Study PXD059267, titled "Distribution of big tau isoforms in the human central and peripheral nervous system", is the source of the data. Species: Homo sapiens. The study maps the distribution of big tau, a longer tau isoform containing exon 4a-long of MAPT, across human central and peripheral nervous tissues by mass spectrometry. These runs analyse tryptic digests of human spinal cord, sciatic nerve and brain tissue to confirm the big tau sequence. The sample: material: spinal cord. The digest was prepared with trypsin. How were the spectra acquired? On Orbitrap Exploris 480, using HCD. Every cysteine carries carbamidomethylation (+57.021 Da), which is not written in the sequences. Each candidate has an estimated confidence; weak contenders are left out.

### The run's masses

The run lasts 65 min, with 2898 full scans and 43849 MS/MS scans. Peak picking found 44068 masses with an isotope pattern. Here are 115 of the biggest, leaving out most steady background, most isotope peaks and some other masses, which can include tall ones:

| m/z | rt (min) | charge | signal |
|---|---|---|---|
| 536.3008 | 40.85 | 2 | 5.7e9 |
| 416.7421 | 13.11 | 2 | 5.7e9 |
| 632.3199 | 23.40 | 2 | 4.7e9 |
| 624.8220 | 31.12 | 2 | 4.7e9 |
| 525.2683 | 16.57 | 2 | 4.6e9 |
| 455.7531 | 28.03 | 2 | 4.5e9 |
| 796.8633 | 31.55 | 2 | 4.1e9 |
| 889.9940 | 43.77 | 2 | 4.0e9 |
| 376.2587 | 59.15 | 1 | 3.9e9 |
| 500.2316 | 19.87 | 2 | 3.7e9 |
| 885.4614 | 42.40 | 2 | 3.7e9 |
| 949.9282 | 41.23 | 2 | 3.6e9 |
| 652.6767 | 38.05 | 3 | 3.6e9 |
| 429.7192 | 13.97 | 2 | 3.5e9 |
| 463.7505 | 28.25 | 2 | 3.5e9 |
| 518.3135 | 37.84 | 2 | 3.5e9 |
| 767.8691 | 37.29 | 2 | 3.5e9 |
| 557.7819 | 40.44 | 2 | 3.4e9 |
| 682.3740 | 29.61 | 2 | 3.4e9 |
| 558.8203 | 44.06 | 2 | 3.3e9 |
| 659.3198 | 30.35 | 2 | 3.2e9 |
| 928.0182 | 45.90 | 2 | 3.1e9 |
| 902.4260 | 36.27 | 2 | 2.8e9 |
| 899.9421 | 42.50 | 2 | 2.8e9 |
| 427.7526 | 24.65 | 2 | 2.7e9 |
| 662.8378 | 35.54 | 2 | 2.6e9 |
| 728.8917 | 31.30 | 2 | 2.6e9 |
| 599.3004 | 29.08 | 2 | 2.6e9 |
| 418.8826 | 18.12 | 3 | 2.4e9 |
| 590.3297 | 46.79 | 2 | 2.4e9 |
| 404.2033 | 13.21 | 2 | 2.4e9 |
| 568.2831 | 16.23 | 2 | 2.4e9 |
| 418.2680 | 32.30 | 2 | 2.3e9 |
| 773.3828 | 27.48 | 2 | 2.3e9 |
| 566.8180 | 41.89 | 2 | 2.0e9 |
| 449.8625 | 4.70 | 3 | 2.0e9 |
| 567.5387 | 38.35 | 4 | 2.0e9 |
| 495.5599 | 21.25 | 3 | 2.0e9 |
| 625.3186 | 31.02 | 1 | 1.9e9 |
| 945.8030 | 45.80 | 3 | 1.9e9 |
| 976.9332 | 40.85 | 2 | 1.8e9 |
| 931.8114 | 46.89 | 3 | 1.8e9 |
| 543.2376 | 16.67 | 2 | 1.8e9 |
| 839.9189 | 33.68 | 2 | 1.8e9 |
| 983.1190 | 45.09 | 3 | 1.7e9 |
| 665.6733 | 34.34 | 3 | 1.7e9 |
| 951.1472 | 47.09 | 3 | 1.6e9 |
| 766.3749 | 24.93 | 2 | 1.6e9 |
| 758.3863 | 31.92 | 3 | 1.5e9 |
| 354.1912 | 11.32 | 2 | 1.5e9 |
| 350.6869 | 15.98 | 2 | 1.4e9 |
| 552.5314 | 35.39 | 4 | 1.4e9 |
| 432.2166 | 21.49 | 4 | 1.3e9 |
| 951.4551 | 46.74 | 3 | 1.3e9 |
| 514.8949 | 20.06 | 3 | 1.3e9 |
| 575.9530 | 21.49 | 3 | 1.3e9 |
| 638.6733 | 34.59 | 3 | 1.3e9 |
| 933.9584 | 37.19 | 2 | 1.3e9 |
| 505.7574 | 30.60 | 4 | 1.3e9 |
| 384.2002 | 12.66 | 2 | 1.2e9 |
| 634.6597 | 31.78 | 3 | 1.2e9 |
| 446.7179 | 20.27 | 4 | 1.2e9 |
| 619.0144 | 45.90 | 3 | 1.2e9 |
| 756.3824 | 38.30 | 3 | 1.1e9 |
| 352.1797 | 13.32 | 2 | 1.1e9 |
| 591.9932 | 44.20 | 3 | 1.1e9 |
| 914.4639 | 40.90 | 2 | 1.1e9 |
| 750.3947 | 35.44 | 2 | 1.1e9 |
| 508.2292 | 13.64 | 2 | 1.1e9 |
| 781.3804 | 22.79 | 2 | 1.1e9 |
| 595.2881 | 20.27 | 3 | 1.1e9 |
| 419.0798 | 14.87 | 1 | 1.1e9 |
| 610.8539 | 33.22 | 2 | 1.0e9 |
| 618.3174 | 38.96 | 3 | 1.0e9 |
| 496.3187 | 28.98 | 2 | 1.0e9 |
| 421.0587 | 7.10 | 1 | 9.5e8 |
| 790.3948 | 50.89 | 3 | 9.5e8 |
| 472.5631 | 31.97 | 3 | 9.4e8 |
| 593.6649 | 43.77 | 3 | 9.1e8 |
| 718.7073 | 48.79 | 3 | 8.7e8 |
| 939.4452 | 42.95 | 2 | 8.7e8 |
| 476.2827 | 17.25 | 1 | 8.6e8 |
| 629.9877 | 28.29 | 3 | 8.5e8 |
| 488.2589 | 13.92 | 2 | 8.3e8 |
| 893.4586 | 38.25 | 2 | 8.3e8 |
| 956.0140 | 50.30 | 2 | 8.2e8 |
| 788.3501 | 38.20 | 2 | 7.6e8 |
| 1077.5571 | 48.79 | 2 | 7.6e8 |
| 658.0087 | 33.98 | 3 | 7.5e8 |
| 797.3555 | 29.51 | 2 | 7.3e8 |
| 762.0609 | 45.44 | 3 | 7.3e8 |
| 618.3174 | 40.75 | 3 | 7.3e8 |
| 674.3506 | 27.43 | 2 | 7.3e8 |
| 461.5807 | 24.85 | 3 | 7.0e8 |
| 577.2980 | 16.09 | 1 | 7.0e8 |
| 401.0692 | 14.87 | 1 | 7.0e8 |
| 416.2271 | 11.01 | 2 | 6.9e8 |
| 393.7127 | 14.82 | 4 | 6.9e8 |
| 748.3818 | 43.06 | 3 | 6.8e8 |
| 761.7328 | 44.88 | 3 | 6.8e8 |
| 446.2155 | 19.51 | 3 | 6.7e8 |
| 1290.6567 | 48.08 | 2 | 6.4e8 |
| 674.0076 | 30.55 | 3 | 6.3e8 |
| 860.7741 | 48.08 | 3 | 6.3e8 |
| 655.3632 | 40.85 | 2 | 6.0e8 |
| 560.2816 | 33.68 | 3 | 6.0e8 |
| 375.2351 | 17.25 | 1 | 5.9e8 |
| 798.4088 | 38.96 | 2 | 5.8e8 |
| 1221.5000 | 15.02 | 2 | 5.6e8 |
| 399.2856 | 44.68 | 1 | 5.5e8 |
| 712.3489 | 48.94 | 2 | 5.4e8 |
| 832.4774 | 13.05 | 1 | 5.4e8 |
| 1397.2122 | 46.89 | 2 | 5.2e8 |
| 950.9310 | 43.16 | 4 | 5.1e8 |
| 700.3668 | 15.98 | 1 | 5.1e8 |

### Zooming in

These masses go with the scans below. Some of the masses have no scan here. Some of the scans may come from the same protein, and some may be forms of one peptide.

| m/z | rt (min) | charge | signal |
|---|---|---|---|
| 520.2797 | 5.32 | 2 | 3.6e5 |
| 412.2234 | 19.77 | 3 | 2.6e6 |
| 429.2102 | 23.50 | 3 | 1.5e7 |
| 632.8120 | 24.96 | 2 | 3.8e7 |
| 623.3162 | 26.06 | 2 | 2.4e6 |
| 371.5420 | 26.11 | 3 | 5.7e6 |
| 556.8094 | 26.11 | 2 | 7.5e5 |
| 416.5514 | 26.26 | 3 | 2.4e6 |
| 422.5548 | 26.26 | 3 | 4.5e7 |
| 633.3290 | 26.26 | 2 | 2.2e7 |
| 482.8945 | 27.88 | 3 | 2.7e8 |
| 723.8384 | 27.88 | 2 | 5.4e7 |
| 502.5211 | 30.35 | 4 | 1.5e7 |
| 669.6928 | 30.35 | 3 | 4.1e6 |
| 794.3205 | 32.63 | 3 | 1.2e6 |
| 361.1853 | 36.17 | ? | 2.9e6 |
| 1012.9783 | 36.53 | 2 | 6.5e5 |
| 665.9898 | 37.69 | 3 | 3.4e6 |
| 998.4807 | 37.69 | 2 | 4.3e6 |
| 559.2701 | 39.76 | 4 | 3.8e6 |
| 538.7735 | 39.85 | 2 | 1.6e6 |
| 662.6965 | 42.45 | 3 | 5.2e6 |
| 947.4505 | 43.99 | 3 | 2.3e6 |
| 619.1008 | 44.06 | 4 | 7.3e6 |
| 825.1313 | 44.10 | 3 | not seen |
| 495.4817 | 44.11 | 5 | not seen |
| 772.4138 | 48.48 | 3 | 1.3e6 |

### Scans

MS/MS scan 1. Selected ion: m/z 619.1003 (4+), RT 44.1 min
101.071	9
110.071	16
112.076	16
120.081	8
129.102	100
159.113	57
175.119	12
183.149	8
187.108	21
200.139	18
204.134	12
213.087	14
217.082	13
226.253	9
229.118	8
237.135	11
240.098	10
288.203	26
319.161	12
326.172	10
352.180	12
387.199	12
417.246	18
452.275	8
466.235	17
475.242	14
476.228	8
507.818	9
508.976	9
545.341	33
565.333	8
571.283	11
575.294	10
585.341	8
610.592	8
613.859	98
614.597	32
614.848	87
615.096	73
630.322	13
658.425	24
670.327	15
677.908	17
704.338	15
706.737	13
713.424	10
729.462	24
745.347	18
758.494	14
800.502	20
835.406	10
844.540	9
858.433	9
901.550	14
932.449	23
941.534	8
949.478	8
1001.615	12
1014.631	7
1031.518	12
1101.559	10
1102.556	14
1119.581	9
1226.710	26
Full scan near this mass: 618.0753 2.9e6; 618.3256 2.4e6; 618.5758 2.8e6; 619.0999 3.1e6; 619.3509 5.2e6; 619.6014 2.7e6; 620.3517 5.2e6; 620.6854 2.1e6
Top hit: QQVHVELDVAKPDLTAALKEIR
ID confidence: 99%
Next best: none
Source protein: Glial fibrillary acidic protein (GFAP, P14136)
Fragment matches: 101.071 [a1], 110.071 [H immonium], 175.119 [y1], 200.139 [AK internal], 213.087 [PD internal], 229.118 [VE internal], 237.135 [VH internal], 240.098 [b2-NH3], 288.203 [y2], 326.172 [PDL internal], 352.180 [b6-H2O++], 417.246 [y3], 452.275 [y12+++], 466.235 [b8-H2O++], 475.242 [b8++], 476.228 [b4-NH3], 507.818 [y9++], 508.976 [y14+++], 545.341 [y4], 565.333 [y10++], 575.294 [b5-NH3], 613.859 [y11++], 614.597 [precursor-H2O++++], 614.848 [precursor-NH3++++], 615.096 [precursor-NH3++++ M+1], 658.425 [y5], 677.908 [y12++], 704.338 [b6-NH3], 706.737 [y19+++], 713.424 [y13++], 729.462 [y6], 800.502 [y7], 901.550 [y8], 932.449 [b8-NH3], 941.534 [y17++], 949.478 [b8], 1014.631 [y9], 1031.518 [b9-NH3], 1101.559 [b10-H2O], 1102.556 [b10-NH3], 1119.581 [b10], 1226.710 [y11]

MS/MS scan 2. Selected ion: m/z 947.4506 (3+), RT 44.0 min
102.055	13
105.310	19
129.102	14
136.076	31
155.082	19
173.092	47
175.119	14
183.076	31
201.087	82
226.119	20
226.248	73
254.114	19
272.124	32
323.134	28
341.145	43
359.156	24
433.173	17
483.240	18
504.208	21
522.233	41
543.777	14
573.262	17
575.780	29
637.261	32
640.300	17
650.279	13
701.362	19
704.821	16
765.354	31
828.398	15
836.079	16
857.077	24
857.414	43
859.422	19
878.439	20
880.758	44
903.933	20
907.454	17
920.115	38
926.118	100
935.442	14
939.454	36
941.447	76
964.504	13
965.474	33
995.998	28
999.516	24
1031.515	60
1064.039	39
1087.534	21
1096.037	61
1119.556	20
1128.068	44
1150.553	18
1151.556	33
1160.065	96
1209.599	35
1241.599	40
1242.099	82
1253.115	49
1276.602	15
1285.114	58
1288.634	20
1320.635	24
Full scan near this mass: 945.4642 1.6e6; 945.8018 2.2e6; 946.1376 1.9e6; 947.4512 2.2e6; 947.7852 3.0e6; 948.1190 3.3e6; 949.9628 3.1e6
Top hit: EAASYQEALARLEEEGQSLKDEM(ox)AR
ID confidence: 99%
Next best: none
Source protein: Glial fibrillary acidic protein (GFAP, P14136)
Fragment matches: 102.055 [a1], 136.076 [Y immonium], 173.092 [a2], 175.119 [y1], 183.076 [b2-H2O], 201.087 [b2], 254.114 [b3-H2O], 272.124 [b3], 341.145 [b4-H2O], 359.156 [b4], 483.240 [y8++], 504.208 [b5-H2O], 522.233 [y4], 543.777 [y10-CH4SO++], 573.262 [y5-CH4SO], 575.780 [y10++], 637.261 [y5], 640.300 [y11++], 650.279 [b6], 701.362 [y6-CH4SO], 704.821 [y12++], 765.354 [y6], 857.077 [y22+++], 857.414 [y22+++ M+1], 878.439 [y7], 880.758 [y23+++], 903.933 [y15++], 907.454 [y16-CH4SO++], 926.118 [precursor-CH4SO+++], 939.454 [y16++], 941.447 [precursor-H2O+++], 965.474 [y8], 995.998 [y17++], 999.516 [y18-CH4SO++], 1031.515 [y18++], 1064.039 [y19-CH4SO++], 1096.037 [y19++], 1150.553 [y10], 1151.556 [b21-NH3++], 1160.065 [b21++], 1209.599 [y21-CH4SO++], 1241.599 [y21++], 1242.099 [y21++ M+1], 1253.115 [y22-CH4SO++], 1276.602 [y22-NH3++], 1285.114 [y22++], 1288.634 [y23-CH4SO++], 1320.635 [y23++]

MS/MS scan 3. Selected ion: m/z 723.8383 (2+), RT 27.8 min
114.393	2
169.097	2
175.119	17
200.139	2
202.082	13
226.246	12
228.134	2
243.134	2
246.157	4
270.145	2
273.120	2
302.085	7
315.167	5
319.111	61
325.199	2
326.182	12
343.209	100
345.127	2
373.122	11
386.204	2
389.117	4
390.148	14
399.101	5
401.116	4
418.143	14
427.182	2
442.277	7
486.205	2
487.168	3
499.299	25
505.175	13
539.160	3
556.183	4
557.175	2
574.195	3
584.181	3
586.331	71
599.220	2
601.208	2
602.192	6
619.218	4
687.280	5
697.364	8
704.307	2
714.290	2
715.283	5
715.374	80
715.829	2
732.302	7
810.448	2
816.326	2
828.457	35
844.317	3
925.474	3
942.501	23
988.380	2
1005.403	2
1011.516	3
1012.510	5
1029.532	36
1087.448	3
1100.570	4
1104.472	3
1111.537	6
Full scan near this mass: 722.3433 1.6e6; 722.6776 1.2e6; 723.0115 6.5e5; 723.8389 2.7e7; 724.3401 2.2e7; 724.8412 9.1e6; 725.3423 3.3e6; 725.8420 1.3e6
Top hit: not identified

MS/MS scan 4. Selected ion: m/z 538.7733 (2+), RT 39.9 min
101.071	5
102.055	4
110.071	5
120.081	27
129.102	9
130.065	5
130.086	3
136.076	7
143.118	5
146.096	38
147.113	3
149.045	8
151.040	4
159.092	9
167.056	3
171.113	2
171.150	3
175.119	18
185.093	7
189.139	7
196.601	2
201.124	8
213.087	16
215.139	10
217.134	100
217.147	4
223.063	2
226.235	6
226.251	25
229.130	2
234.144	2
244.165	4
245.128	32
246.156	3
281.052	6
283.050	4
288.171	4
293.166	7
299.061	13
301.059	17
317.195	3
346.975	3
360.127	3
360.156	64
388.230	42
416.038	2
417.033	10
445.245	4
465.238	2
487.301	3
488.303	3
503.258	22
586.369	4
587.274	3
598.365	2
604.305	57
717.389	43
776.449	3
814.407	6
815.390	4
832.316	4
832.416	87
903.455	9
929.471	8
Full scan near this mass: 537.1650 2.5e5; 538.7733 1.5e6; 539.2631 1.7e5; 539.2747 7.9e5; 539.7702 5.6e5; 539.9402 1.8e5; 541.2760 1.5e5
Top hit: (+26)-FADLTDAAAR
ID confidence: 70%
Next best: none
Source protein: Glial fibrillary acidic protein (GFAP, P14136), if the peptide is right
Fragment matches: 120.081 [F immonium], 146.096 [a1], 175.119 [y1], 215.139 [LT internal], 217.134 [a2], 229.130 [y2-NH3], 245.128 [b2], 246.156 [y2], 317.195 [y3], 360.156 [b3], 388.230 [y4], 503.258 [y5], 587.274 [y6-NH3], 604.305 [y6], 717.389 [y7], 814.407 [y8-H2O], 815.390 [y8-NH3], 832.416 [y8], 903.455 [y9]

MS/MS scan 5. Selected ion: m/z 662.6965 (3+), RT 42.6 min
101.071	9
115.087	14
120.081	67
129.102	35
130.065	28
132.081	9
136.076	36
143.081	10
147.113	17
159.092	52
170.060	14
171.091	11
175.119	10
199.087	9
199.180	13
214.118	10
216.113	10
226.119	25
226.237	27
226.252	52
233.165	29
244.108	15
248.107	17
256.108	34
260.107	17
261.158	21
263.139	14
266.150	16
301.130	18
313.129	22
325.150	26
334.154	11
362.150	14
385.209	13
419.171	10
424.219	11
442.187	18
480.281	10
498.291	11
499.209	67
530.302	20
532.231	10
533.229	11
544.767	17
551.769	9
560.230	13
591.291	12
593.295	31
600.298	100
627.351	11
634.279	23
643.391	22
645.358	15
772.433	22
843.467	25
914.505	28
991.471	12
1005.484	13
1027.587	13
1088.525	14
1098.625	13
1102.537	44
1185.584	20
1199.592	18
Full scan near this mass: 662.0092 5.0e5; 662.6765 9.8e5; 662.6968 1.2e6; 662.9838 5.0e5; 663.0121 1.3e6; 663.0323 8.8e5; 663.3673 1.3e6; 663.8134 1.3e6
Top hit: FLEQQNKALAAELNQLR
ID confidence: 99%
Next best: none
Source protein: Glial fibrillary acidic protein (GFAP, P14136)
Fragment matches: 101.071 [Q immonium], 120.081 [F immonium], 175.119 [y1], 233.165 [a2], 261.158 [b2], 530.302 [y4], 643.391 [y5], 772.433 [y6], 843.467 [y7], 914.505 [y8], 1027.587 [y9], 1098.625 [y10]

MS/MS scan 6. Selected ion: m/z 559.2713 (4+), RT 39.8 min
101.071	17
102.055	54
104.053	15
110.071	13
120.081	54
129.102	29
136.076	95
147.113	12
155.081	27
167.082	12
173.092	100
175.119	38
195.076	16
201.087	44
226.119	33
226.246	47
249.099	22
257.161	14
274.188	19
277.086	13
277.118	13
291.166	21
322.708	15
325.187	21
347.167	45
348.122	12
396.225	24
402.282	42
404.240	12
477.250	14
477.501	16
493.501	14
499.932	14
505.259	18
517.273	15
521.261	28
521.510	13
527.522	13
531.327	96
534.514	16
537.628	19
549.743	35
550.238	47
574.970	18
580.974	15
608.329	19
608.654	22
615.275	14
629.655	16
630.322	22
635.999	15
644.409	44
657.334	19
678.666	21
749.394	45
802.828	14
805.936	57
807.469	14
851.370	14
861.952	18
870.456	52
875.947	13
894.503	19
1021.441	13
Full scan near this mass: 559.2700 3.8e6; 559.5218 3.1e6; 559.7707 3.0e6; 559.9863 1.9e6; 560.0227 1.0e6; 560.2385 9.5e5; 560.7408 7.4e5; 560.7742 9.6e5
Top hit: AEM(ox)M(ox)ELNDRFASYIEKVR
ID confidence: 99%
Next best: none
Source protein: Glial fibrillary acidic protein (GFAP, P14136)
Fragment matches: 102.055 [E immonium], 104.053 [M immonium], 120.081 [F immonium], 136.076 [Y immonium], 173.092 [a2], 175.119 [y1], 201.087 [b2], 257.161 [y2-NH3], 274.188 [y2], 277.086 [EM(ox) internal], 322.708 [y5++], 348.122 [b3], 402.282 [y3], 404.240 [y6++], 499.932 [y12+++], 531.327 [y4], 537.628 [y13+++], 629.655 [y15+++], 644.409 [y5], 678.666 [y16+++], 749.394 [y12++], 805.936 [y13++], 807.469 [y6], 861.952 [y14-NH3++], 870.456 [y14++], 894.503 [y7]

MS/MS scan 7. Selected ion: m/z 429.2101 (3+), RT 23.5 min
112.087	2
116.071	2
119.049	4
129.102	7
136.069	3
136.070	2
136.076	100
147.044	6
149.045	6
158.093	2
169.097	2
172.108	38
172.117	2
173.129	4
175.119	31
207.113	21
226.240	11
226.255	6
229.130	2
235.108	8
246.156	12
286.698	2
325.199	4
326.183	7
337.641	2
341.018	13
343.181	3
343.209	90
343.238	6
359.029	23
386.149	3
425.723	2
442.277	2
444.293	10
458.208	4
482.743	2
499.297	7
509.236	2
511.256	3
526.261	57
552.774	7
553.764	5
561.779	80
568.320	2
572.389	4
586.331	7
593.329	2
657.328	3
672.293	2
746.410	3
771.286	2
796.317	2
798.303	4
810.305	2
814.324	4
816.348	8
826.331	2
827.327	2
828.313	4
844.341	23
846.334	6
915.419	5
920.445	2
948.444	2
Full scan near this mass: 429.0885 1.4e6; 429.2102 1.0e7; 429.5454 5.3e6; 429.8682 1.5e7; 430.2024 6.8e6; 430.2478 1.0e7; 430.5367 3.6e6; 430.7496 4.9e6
Top hit: YASNLESGVPAR + a sodium ion in place of a proton (+21.982 Da) (site open)
ID confidence: 90%
Next best: none
Fragment matches: 112.087 [R-NH3 immonium], 136.076 [Y immonium], 158.093 [y1-NH3], 169.097 [PA internal], 172.108 [y3++], 175.119 [y1], 207.113 [a2], 229.130 [y2-NH3], 235.108 [b2], 246.156 [y2], 325.199 [y3-H2O], 326.183 [y3-NH3], 343.209 [y3], 425.723 [y8++], 442.277 [y4], 482.743 [y9++], 499.297 [y5], 526.261 [y10++], 552.774 [y11-H2O++], 561.779 [y11++], 568.320 [y6-H2O], 586.331 [y6], 816.348 [a8], 826.331 [b8-H2O], 844.341 [b8]

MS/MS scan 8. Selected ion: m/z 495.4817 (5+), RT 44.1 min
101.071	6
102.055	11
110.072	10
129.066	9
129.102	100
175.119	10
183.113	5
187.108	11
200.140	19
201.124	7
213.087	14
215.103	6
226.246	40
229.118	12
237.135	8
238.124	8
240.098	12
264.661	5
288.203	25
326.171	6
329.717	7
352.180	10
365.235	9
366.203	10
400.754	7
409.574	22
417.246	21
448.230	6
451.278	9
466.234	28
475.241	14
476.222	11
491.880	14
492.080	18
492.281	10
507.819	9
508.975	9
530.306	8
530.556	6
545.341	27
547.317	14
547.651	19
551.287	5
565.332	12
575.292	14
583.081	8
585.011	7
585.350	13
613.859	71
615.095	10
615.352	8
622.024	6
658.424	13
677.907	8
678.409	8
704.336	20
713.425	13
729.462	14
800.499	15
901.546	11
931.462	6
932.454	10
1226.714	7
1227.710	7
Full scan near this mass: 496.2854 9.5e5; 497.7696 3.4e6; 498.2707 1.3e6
Same neutral mass as scan 1, in a different charge state and at about the same time. The peaks in common include that scan's y8, y9++, y10++, y11, y11++, y12++, y13++ and y14+++.
Top hit: QQVHVELDVAKPDLTAALKEIR
ID confidence: 99%
Next best: none
Source protein: Glial fibrillary acidic protein (GFAP, P14136)
Fragment matches: 101.071 [a1], 102.055 [E immonium], 110.072 [H immonium], 175.119 [y1], 187.108 [DV-CO internal], 200.140 [AK internal], 201.124 [VE-CO internal], 213.087 [PD internal], 215.103 [DV internal], 229.118 [VE internal], 237.135 [VH internal], 238.124 [b4-H2O++], 240.098 [b2-NH3], 264.661 [y4-NH3++], 288.203 [y2], 326.171 [PDL internal], 329.717 [y5++], 352.180 [b6-H2O++], 365.235 [y6++], 400.754 [y7++], 409.574 [y11+++], 417.246 [y3], 451.278 [y8++], 466.234 [b8-H2O++], 475.241 [b8++], 476.222 [b4-NH3], 491.880 [precursor-H2O^5], 492.080 [precursor-NH3^5], 492.281 [precursor-NH3^5 M+1], 507.819 [y9++], 508.975 [y14+++], 545.341 [y4], 547.317 [y15+++], 547.651 [y15+++ M+1], 551.287 [b10-H2O++], 565.332 [y10++], 575.292 [b5-NH3], 585.011 [y16+++], 585.350 [y16+++ M+1], 613.859 [y11++], 658.424 [y5], 677.907 [y12++], 678.409 [y12++ M+1], 704.336 [b6-NH3], 713.425 [y13++], 729.462 [y6], 800.499 [y7], 901.546 [y8], 931.462 [b8-H2O], 932.454 [b8-NH3], 1226.714 [y11], 1227.710 [y11 M+1]

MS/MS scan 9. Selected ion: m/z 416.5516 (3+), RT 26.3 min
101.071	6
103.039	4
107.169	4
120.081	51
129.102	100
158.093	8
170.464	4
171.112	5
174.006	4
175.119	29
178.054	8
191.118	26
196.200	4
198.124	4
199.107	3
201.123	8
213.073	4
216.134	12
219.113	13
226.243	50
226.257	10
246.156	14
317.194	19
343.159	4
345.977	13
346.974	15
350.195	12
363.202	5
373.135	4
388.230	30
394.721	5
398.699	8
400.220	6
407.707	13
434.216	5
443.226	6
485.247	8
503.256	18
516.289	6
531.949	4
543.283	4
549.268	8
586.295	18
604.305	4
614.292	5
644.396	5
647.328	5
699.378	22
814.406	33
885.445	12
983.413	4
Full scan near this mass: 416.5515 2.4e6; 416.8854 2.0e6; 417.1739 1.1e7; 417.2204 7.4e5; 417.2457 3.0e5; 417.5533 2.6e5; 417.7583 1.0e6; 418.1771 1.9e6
Top hit: SKFADLT(-h2o)DAAAR
ID confidence: 75%
Next best: SKFADLTD(-h2o)AAAR (10%)
Too few site-determining ions to place the modification firmly.
Source protein: Glial fibrillary acidic protein (GFAP, P14136)
Fragment matches, assuming the first: 120.081 [F immonium], 158.093 [y1-NH3], 175.119 [y1], 191.118 [FA-CO internal], 198.124 [b2-H2O], 199.107 [b2-NH3], 216.134 [b2], 219.113 [FA internal], 246.156 [y2], 317.194 [y3], 350.195 [y7++], 363.202 [b3], 388.230 [y4], 398.699 [y8-H2O++], 407.707 [y8++], 434.216 [y9-H2O++], 443.226 [y9++], 485.247 [y5-H2O], 503.256 [y5], 549.268 [b5], 586.295 [y6], 699.378 [y7], 814.406 [y8], 885.445 [y9]

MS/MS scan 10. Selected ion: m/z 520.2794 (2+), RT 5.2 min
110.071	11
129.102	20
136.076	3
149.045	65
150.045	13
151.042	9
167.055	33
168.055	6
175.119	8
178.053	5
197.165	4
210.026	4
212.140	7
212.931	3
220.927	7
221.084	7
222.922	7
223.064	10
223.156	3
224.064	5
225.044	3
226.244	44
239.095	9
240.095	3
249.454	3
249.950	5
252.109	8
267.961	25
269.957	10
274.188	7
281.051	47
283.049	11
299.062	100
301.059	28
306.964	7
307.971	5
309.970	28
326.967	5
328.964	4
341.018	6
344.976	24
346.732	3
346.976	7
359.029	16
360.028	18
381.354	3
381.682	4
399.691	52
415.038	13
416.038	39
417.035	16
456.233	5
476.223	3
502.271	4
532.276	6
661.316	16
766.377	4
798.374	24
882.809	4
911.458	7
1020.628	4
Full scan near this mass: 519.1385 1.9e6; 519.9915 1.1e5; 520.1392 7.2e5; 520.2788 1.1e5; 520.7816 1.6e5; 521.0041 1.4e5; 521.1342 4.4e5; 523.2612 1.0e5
Top hit: KIHEEEVR
ID confidence: 99%
Next best: none
Source protein: Glial fibrillary acidic protein (GFAP, P14136)
Fragment matches: 110.071 [H immonium], 175.119 [y1], 274.188 [y2], 399.691 [y6++], 456.233 [y7++], 532.276 [y4], 661.316 [y5], 766.377 [b6], 798.374 [y6], 911.458 [y7]

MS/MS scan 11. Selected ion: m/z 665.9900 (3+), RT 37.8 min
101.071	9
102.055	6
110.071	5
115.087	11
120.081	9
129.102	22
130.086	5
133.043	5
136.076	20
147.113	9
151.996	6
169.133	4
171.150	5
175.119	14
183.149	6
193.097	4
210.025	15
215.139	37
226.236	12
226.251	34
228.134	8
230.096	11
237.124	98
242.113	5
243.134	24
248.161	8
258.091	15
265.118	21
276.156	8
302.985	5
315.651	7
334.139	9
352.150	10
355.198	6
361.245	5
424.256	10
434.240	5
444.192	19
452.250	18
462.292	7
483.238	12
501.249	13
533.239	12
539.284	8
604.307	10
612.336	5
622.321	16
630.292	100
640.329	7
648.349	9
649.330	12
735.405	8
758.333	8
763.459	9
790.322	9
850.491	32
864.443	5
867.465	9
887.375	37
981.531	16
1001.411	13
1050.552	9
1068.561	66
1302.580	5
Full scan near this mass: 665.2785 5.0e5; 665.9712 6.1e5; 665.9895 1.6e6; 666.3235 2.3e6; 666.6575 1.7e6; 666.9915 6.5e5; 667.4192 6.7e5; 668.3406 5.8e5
Top hit: LEPSGPISTINPCPPCKE
ID confidence: 90%
Next best: none
Fragment matches: 102.055 [E immonium], 133.043 [C(cam) immonium], 215.139 [a2], 242.113 [PSG internal], 243.134 [b2], 276.156 [y2], 315.651 [y5++], 355.198 [SGPI internal], 444.192 [y7++], 452.250 [PSGPI internal], 483.238 [PPCK internal], 533.239 [y4], 539.284 [PSGPIS internal], 630.292 [y5], 790.322 [y6], 864.443 [b9-H2O], 887.375 [y7], 1001.411 [y8], 1302.580 [y11]

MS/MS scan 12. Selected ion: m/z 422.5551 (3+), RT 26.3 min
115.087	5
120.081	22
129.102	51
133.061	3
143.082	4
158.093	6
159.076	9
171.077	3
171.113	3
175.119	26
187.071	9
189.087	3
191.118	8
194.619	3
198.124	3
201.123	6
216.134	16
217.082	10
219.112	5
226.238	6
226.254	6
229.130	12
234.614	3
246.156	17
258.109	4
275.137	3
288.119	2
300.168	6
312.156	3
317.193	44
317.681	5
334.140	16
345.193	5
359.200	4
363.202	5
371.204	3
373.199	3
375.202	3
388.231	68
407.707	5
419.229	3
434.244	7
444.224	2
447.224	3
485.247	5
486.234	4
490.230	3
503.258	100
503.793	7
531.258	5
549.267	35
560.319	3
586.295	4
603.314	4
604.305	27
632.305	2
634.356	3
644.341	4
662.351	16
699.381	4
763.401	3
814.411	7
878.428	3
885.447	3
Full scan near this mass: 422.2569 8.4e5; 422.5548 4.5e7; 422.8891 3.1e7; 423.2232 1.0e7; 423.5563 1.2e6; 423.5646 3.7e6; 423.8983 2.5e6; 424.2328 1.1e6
Top hit: SKFADLTDAAAR
ID confidence: 99%
Next best: none
Source protein: Glial fibrillary acidic protein (GFAP, P14136)
Fragment matches: 115.087 [AA-CO internal], 120.081 [F immonium], 143.082 [AA internal], 158.093 [y1-NH3], 159.076 [AD-CO internal], 175.119 [y1], 187.071 [AD internal], 189.087 [TD-CO internal], 191.118 [FA-CO internal], 194.619 [y4++], 198.124 [b2-H2O], 216.134 [b2], 217.082 [TD internal], 219.112 [FA internal], 229.130 [y2-NH3], 246.156 [y2], 258.109 [DAA internal], 275.137 [b5++], 288.119 [TDA internal], 300.168 [y3-NH3], 317.193 [y3], 334.140 [FAD internal], 345.193 [b3-H2O], 359.200 [y7++], 363.202 [b3], 371.204 [y4-NH3], 373.199 [b7-H2O++], 388.231 [y4], 407.707 [y8-H2O++], 434.244 [b4], 447.224 [FADL internal], 485.247 [y5-H2O], 486.234 [y5-NH3], 503.258 [y5], 531.258 [b5-H2O], 549.267 [b5], 586.295 [y6-H2O], 604.305 [y6], 634.356 [a6], 644.341 [b6-H2O], 662.351 [b6], 699.381 [y7-H2O], 763.401 [b7], 814.411 [y8-H2O], 878.428 [b8], 885.447 [y9-H2O]

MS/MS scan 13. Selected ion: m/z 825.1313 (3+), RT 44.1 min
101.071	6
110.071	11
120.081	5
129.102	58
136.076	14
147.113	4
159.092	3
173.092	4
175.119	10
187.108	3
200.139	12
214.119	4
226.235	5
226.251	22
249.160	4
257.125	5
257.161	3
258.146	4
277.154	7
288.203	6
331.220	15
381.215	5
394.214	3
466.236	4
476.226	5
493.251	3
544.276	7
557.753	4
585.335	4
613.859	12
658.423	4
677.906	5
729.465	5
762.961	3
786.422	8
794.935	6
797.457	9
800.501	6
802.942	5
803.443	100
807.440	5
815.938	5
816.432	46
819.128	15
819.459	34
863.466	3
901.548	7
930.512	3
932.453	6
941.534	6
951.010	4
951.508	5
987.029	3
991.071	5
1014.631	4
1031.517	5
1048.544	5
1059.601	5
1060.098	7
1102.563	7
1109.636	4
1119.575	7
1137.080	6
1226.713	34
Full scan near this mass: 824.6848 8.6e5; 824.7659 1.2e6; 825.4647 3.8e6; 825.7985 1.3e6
The same neutral mass as scan 1, at another charge and at about the same time. Recurring here: scan 1's y6, y7, y8, y9, y11, y11++, y12++ and y17++.
Top hit: QQVHVELDVAKPDLTAALKEIR
ID confidence: 99%
Next best: none
Source protein: Glial fibrillary acidic protein (GFAP, P14136)
Fragment matches: 101.071 [a1], 110.071 [H immonium], 173.092 [TA internal], 175.119 [y1], 200.139 [AK internal], 257.125 [b2], 258.146 [KE internal], 288.203 [y2], 466.236 [b8-H2O++], 476.226 [b4-NH3], 493.251 [b4], 613.859 [y11++], 658.423 [y5], 677.906 [y12++], 729.465 [y6], 762.961 [y14++], 800.501 [y7], 816.432 [b7-H2O], 819.128 [precursor-H2O+++], 819.459 [precursor-NH3+++], 901.548 [y8], 932.453 [b8-NH3], 941.534 [y17++], 991.071 [y18++], 1014.631 [y9], 1031.517 [b9-NH3], 1048.544 [b9], 1059.601 [y19++], 1060.098 [y19++ M+1], 1102.563 [b10-NH3], 1119.575 [b10], 1226.713 [y11]

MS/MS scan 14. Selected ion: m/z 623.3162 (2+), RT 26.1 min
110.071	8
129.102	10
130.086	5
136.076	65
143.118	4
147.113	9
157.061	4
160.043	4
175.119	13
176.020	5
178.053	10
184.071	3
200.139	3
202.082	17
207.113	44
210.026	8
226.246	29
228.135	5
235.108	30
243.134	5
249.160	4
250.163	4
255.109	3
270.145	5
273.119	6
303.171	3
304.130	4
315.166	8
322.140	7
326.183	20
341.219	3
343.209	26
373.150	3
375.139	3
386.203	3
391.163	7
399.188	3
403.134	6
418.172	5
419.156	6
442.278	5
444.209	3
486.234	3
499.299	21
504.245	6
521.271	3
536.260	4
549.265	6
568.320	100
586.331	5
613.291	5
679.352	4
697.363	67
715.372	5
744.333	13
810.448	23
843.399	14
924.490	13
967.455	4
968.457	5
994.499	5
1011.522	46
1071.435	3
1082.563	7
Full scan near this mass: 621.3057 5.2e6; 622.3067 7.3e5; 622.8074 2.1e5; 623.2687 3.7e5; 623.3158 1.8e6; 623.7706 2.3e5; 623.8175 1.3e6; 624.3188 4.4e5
Compared with scan 7, this peptide measures about 39.99 Da lighter. Shared peaks include that scan's b2, y1, y3, y4 and y5.
Top hit: YASNLES(-h2o)GVPAR
ID confidence: 75%
Next best: YASNLE(-h2o)SGVPAR (15%)
Too few site-determining ions to place the modification firmly.
Fragment matches, assuming the first: 136.076 [Y immonium], 175.119 [y1], 184.071 [SN-H2O internal], 200.139 [NL-CO internal], 202.082 [SN internal], 207.113 [a2], 228.135 [NL internal], 235.108 [b2], 243.134 [LE internal], 255.109 [ASN-H2O internal], 273.119 [ASN internal], 304.130 [b3-H2O], 315.166 [SNL internal], 322.140 [b3], 326.183 [y3-NH3], 343.209 [y3], 386.203 [ASNL internal], 418.172 [b4-H2O], 419.156 [b4-NH3], 442.278 [y4], 444.209 [SNLE internal], 499.299 [y5], 521.271 [a5], 549.265 [b5], 568.320 [y6], 679.352 [y7-H2O], 697.363 [y7], 810.448 [y8], 924.490 [y9], 994.499 [y10-NH3], 1011.522 [y10], 1082.563 [y11]

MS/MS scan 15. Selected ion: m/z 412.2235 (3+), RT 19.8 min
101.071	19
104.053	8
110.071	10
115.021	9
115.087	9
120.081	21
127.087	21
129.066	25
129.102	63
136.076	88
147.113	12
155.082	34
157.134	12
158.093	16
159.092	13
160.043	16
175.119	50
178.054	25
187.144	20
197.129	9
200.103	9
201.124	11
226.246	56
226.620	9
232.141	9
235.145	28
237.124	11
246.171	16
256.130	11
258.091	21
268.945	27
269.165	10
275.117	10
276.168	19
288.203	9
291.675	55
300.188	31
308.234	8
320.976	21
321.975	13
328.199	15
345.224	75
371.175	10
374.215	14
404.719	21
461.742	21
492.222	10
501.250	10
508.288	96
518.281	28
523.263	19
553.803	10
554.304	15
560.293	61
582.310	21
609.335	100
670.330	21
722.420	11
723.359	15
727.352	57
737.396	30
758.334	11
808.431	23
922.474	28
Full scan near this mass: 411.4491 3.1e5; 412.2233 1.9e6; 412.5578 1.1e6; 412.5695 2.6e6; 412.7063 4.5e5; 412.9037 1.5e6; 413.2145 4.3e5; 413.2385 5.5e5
Top hit: AGALNAGFKETR
ID confidence: 99%
Next best: none
Source protein: Glial fibrillary acidic protein (GFAP, P14136)
Fragment matches: 101.071 [a2], 120.081 [F immonium], 129.066 [b2], 158.093 [y1-NH3], 175.119 [y1], 200.103 [b3], 276.168 [y2], 404.719 [y7++], 461.742 [y8++], 518.281 [y9++], 553.803 [y10++], 582.310 [y11++], 737.396 [y6], 808.431 [y7], 922.474 [y8]

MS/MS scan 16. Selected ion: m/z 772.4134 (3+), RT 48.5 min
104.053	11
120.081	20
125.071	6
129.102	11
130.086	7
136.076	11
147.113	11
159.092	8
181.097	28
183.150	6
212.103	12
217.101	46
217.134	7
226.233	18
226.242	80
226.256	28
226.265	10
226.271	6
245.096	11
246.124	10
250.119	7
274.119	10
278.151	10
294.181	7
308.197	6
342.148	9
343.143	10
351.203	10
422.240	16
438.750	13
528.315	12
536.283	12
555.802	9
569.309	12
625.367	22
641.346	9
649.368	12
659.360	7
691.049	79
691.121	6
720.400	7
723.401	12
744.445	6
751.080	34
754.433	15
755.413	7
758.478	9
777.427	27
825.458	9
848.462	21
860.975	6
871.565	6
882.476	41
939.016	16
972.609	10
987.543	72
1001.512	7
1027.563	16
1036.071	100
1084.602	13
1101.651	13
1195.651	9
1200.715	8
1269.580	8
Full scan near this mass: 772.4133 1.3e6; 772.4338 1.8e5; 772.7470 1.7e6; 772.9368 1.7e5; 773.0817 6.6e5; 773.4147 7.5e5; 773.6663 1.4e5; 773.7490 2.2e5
Top hit: M(ox)PPPLPTRVDFSLAGALNAGFK
ID confidence: 99%
Next best: none
Source protein: Glial fibrillary acidic protein (GFAP, P14136)
Fragment matches: 104.053 [M immonium], 120.081 [F immonium], 129.102 [y1-H2O], 130.086 [y1-NH3], 147.113 [y1], 181.097 [b2-CH4SO], 217.101 [a2], 245.096 [b2], 278.151 [b3-CH4SO], 294.181 [y2], 308.197 [PPL internal], 342.148 [b3], 351.203 [y3], 422.240 [y4], 536.283 [y5], 649.368 [y6], 691.049 [y20+++], 720.400 [y7], 723.401 [y21+++], 751.080 [precursor-CH4SO+++], 777.427 [y8], 848.462 [y9], 882.476 [y17++], 939.016 [y18++], 987.543 [y19++], 1027.563 [y20-NH3++], 1036.071 [y20++], 1084.602 [y21++], 1195.651 [y12]

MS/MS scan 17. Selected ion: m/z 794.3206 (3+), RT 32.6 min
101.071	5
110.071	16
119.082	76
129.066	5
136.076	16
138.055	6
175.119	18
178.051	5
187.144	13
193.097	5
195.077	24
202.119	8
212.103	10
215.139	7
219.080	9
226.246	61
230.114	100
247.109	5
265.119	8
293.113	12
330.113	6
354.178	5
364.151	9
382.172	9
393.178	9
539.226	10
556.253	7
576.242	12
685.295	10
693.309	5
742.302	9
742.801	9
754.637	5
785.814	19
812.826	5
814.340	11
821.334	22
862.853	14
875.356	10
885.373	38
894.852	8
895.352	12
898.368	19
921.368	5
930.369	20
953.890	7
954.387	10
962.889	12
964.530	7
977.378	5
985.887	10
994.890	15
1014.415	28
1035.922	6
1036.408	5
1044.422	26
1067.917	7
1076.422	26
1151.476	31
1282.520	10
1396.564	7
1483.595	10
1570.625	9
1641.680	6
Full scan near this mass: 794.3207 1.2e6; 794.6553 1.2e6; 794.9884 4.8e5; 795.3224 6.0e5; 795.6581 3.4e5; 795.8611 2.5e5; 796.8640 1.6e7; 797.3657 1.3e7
Top hit: TQYEAM(ox)ASSNMHEAEEW(diox)YR
ID confidence: 90%
Next best: none
Source protein: Glial fibrillary acidic protein (GFAP, P14136)
Fragment matches: 101.071 [Q immonium], 110.071 [H immonium], 136.076 [Y immonium], 175.119 [y1], 202.119 [a2], 212.103 [b2-H2O], 219.080 [AM(ox) internal], 230.114 [b2], 265.119 [YE-CO internal], 293.113 [YE internal], 364.151 [YEA internal], 393.178 [b3], 539.226 [y3-NH3], 556.253 [y3], 576.242 [y8++], 685.295 [y4], 742.302 [y11++], 742.801 [y11++ M+1], 785.814 [y12++], 812.826 [y13-NH3++], 814.340 [y5], 821.334 [y13++], 862.853 [y14-CH4SO++], 885.373 [y6], 894.852 [y14++], 895.352 [y14++ M+1], 898.368 [b8], 921.368 [y15-H2O++], 930.369 [y15++], 962.889 [y16-CH4SO++], 985.887 [y16-H2O++], 994.890 [y16++], 1014.415 [y7], 1044.422 [y17-CH4SO++], 1067.917 [y17-NH3++], 1076.422 [y17++], 1151.476 [y8], 1282.520 [y9], 1396.564 [y10], 1483.595 [y11], 1570.625 [y12], 1641.680 [y13]

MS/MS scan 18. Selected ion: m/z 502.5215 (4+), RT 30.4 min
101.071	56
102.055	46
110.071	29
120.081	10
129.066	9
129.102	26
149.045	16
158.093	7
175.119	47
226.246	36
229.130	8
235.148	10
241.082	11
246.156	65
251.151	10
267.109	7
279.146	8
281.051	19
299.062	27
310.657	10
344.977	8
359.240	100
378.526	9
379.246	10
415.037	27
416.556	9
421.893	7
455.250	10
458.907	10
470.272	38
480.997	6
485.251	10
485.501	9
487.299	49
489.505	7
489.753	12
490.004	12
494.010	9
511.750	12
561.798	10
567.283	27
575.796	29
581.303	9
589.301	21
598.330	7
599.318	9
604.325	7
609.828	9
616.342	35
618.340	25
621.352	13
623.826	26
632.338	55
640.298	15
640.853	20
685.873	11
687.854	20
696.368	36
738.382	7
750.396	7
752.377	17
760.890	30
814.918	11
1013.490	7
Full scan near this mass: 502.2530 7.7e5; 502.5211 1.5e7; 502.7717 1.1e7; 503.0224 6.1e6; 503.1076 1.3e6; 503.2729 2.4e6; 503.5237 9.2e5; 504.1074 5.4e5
Top hit: KIHEEEVRELQEQLAR
ID confidence: 99%
Next best: none
Source protein: Glial fibrillary acidic protein (GFAP, P14136)
Fragment matches: 101.071 [Q immonium], 102.055 [E immonium], 110.071 [H immonium], 158.093 [y1-NH3], 175.119 [y1], 229.130 [y2-NH3], 246.156 [y2], 251.151 [IH internal], 267.109 [HE internal], 310.657 [b5-NH3++], 359.240 [y3], 379.246 [b3], 421.893 [b10+++], 470.272 [y4-NH3], 485.251 [y8-NH3++], 487.299 [y4], 567.283 [b9-NH3++], 575.796 [b9++], 589.301 [y14+++], 598.330 [y5-H2O], 599.318 [y5-NH3], 616.342 [y5], 621.352 [y10++], 623.826 [b10-NH3++], 632.338 [b10++], 685.873 [y11++], 687.854 [b11-NH3++], 696.368 [b11++], 750.396 [y12++], 752.377 [b12-NH3++], 760.890 [b12++], 814.918 [y13++]

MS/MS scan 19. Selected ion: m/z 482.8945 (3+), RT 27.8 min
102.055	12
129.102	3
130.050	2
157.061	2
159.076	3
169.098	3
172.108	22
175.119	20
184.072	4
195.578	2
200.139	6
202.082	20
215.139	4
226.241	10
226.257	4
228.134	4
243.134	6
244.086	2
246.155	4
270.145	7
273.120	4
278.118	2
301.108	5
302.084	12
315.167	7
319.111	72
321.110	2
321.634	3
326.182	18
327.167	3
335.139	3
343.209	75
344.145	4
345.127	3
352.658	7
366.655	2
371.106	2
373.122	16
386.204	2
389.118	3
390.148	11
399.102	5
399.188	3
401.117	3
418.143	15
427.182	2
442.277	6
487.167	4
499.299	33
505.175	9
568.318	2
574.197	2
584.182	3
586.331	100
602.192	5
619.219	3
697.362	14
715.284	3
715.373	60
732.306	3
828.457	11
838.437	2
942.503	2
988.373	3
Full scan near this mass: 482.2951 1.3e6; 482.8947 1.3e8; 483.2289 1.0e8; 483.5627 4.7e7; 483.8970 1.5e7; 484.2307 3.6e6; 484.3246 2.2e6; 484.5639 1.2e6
Top hit: no confident match

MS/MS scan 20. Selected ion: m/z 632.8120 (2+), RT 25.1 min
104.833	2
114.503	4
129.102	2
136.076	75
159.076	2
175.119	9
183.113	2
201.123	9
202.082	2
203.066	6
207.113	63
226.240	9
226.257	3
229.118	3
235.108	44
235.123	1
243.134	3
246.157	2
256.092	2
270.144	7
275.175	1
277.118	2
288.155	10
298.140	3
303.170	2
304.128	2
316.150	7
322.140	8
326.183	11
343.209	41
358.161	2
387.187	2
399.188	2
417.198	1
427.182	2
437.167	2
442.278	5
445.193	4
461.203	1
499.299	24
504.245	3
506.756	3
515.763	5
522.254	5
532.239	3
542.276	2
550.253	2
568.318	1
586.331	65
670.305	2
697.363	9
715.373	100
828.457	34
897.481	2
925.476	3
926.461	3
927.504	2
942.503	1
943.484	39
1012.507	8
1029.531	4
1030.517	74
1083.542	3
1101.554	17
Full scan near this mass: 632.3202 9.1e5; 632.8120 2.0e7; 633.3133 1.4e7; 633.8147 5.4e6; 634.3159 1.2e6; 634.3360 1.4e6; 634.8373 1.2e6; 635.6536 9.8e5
Against scan 7, this peptide measures about 21.00 Da lighter. The peaks in common include scan 7's b2, y1, y2, y3, y4, y5 and y6. Moved by the same mass, divided by the ion's charge: scan 7's y10++ to 515.763.
Top hit: YASN(deam)LESGVPAR
ID confidence: 99%
Next best: none
Fragment matches: 136.076 [Y immonium], 159.076 [AS internal], 175.119 [y1], 201.123 [N(deam)L-CO internal], 203.066 [SN(deam) internal], 207.113 [a2], 229.118 [N(deam)L internal], 235.108 [b2], 243.134 [LE internal], 246.157 [y2], 298.140 [SN(deam)L-H2O internal], 304.128 [b3-H2O], 316.150 [SN(deam)L internal], 322.140 [b3], 326.183 [y3-NH3], 343.209 [y3], 358.161 [N(deam)LE internal], 387.187 [ASN(deam)L internal], 437.167 [b4], 442.278 [y4], 445.193 [SN(deam)LE internal], 499.299 [y5], 506.756 [y10-H2O++], 515.763 [y10++], 522.254 [a5], 532.239 [b5-H2O], 542.276 [y11-H2O++], 550.253 [b5], 568.318 [y6-H2O], 586.331 [y6], 697.363 [y7-H2O], 715.373 [y7], 828.457 [y8], 925.476 [y9-H2O], 926.461 [y9-NH3], 943.484 [y9], 1012.507 [y10-H2O], 1030.517 [y10], 1083.542 [y11-H2O], 1101.554 [y11]

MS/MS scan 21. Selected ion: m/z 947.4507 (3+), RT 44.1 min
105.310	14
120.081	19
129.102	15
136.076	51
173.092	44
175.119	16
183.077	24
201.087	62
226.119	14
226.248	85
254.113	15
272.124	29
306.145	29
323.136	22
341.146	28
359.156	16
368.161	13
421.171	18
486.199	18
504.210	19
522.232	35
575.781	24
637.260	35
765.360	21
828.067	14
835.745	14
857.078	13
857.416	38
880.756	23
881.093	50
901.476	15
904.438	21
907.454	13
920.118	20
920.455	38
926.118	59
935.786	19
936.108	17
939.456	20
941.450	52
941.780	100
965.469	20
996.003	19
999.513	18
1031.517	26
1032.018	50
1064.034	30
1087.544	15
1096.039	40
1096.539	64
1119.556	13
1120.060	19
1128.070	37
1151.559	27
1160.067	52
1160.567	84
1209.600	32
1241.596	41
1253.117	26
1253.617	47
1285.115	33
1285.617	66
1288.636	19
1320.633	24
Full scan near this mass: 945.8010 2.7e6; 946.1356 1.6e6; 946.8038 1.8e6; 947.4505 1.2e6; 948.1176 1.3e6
Same precursor as scan 2 and at about the same time. The peaks in common include scan 2's y17++, y18++, y19++, y21++, y22++, y22+++, y23++ and y23+++.
Top hit: EAASYQEALARLEEEGQSLKDEM(ox)AR
ID confidence: 99%
Next best: none
Source protein: Glial fibrillary acidic protein (GFAP, P14136)
Fragment matches: 136.076 [Y immonium], 173.092 [a2], 175.119 [y1], 183.077 [b2-H2O], 201.087 [b2], 254.113 [b3-H2O], 272.124 [b3], 341.146 [b4-H2O], 359.156 [b4], 421.171 [YQE internal], 504.210 [b5-H2O], 522.232 [y4], 575.781 [y10++], 637.260 [y5], 765.360 [y6], 857.078 [y22+++], 857.416 [y22+++ M+1], 880.756 [y23+++], 881.093 [y23+++ M+1], 901.476 [y8-CH4SO], 904.438 [y24+++], 907.454 [y16-CH4SO++], 926.118 [precursor-CH4SO+++], 939.456 [y16++], 941.450 [precursor-H2O+++], 941.780 [precursor-NH3+++], 965.469 [y8], 996.003 [y17++], 999.513 [y18-CH4SO++], 1031.517 [y18++], 1032.018 [y18++ M+1], 1064.034 [y19-CH4SO++], 1096.039 [y19++], 1096.539 [y19++ M+1], 1160.067 [b21++], 1160.567 [b21++ M+1], 1209.600 [y21-CH4SO++], 1241.596 [y21++], 1253.117 [y22-CH4SO++], 1253.617 [y22-CH4SO++ M+1], 1285.115 [y22++], 1285.617 [y22++ M+1], 1288.636 [y23-CH4SO++], 1320.633 [y23++]

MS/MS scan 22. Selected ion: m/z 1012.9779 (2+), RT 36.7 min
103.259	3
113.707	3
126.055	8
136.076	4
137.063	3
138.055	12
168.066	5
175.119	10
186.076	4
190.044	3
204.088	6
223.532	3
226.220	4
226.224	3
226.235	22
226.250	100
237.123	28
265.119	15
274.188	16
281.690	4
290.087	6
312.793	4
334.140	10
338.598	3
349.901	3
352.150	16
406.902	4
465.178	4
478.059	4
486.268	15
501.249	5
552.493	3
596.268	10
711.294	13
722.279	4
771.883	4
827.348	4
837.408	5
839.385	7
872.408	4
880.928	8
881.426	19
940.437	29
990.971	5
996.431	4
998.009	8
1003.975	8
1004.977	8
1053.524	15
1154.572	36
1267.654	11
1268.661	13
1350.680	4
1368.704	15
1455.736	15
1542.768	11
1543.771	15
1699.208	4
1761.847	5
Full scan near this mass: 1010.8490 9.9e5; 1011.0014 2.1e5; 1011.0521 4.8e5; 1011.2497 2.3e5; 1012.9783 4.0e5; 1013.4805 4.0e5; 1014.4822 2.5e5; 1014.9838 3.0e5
Top hit: TYSMSSTLTLTKDEYER
ID confidence: 99%
Next best: none
Fragment matches: 136.076 [Y immonium], 175.119 [y1], 237.123 [a2], 265.119 [b2], 334.140 [b3-H2O], 352.150 [b3], 465.178 [b4-H2O], 596.268 [y4], 711.294 [y5], 771.883 [y13++], 837.408 [y14++], 839.385 [y6], 872.408 [y15-NH3++], 880.928 [y15++], 940.437 [y7], 1003.975 [precursor-H2O++], 1053.524 [y8], 1154.572 [y9], 1267.654 [y10], 1268.661 [y10 M+1], 1350.680 [y11-H2O], 1368.704 [y11], 1455.736 [y12], 1542.768 [y13], 1543.771 [y13 M+1]

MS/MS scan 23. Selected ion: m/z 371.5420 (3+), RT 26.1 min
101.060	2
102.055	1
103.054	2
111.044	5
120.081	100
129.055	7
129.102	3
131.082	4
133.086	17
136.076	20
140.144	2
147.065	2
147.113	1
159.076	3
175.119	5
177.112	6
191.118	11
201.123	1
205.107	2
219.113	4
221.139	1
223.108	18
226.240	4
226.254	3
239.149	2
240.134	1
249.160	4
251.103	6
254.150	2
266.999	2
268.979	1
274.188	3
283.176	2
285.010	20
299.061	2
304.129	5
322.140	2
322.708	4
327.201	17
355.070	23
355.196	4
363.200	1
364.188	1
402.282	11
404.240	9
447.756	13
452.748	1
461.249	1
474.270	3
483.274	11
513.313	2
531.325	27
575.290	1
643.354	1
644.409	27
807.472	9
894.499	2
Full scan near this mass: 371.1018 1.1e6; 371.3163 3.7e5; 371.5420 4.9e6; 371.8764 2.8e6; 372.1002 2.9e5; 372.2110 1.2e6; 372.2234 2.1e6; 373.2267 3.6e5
Relative to scan 6, this peptide measures about 1121.45 Da lighter. The peaks in common include that scan's y2, y3, y4, y5, y5++, y6, y6++ and y7.
Top hit: FASYIEKVR
ID confidence: 99%
Next best: none
Source protein: Glial fibrillary acidic protein (GFAP, P14136)
Fragment matches: 102.055 [E immonium], 120.081 [F immonium], 131.082 [AS-CO internal], 136.076 [Y immonium], 159.076 [AS internal], 175.119 [y1], 191.118 [a2], 219.113 [b2], 223.108 [SY-CO internal], 251.103 [SY internal], 274.188 [y2], 304.129 [ASY-H2O internal], 322.140 [ASY internal], 322.708 [y5++], 364.188 [SYI internal], 402.282 [y3], 404.240 [y6++], 447.756 [y7++], 474.270 [y8-H2O++], 483.274 [y8++], 513.313 [y4-H2O], 531.325 [y4], 644.409 [y5], 807.472 [y6], 894.499 [y7]

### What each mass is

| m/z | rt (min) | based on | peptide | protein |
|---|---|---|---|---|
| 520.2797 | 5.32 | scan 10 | KIHEEEVR | GFAP |
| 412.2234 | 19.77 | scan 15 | AGALNAGFKETR | GFAP |
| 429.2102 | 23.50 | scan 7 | YASNLESGVPAR with a sodium ion in place of a proton (+21.982 Da) (unlocalised) | - |
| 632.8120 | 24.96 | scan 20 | YASN(deam)LESGVPAR | - |
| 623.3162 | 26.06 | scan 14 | YASNLES(-h2o)GVPAR (site uncertain) | - |
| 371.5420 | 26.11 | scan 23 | FASYIEKVR | GFAP |
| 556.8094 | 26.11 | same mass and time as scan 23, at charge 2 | FASYIEKVR | GFAP |
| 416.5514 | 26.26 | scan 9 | SKFADLT(-h2o)DAAAR (site uncertain) | GFAP |
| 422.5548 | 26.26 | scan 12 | SKFADLTDAAAR | GFAP |
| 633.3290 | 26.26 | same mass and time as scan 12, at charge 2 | SKFADLTDAAAR | GFAP |
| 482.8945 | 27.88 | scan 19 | unlabelled | - |
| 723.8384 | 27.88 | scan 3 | unlabelled | - |
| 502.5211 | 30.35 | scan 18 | KIHEEEVRELQEQLAR | GFAP |
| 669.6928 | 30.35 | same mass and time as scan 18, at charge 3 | KIHEEEVRELQEQLAR | GFAP |
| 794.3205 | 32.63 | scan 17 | TQYEAM(ox)ASSNMHEAEEW(diox)YR | GFAP |
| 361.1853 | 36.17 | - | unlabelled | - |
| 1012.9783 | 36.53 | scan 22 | TYSMSSTLTLTKDEYER | - |
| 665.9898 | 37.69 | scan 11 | LEPSGPISTINPCPPCKE | - |
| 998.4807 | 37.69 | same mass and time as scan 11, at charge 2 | LEPSGPISTINPCPPCKE | - |
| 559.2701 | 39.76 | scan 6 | AEM(ox)M(ox)ELNDRFASYIEKVR | GFAP |
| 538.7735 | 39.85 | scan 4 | (+26)-FADLTDAAAR (uncertain) | GFAP, if the peptide is right |
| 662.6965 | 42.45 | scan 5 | FLEQQNKALAAELNQLR | GFAP |
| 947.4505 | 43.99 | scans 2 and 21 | EAASYQEALARLEEEGQSLKDEM(ox)AR | GFAP |
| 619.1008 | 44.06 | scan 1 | QQVHVELDVAKPDLTAALKEIR | GFAP |
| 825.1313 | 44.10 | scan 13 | QQVHVELDVAKPDLTAALKEIR | GFAP |
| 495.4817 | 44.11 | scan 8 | QQVHVELDVAKPDLTAALKEIR | GFAP |
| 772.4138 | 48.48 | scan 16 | M(ox)PPPLPTRVDFSLAGALNAGFK | GFAP |

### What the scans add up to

- Scans 1, 2, 5, 6, 8, 9, 10, 12, 13, 15, 16, 17, 18, 21 and 23: 11 peptides of Glial fibrillary acidic protein (GFAP, P14136). These scans cover residues 42-66, 71-105, 202-270 and 320-344 of its 432 residues. Scan 4 may belong here too.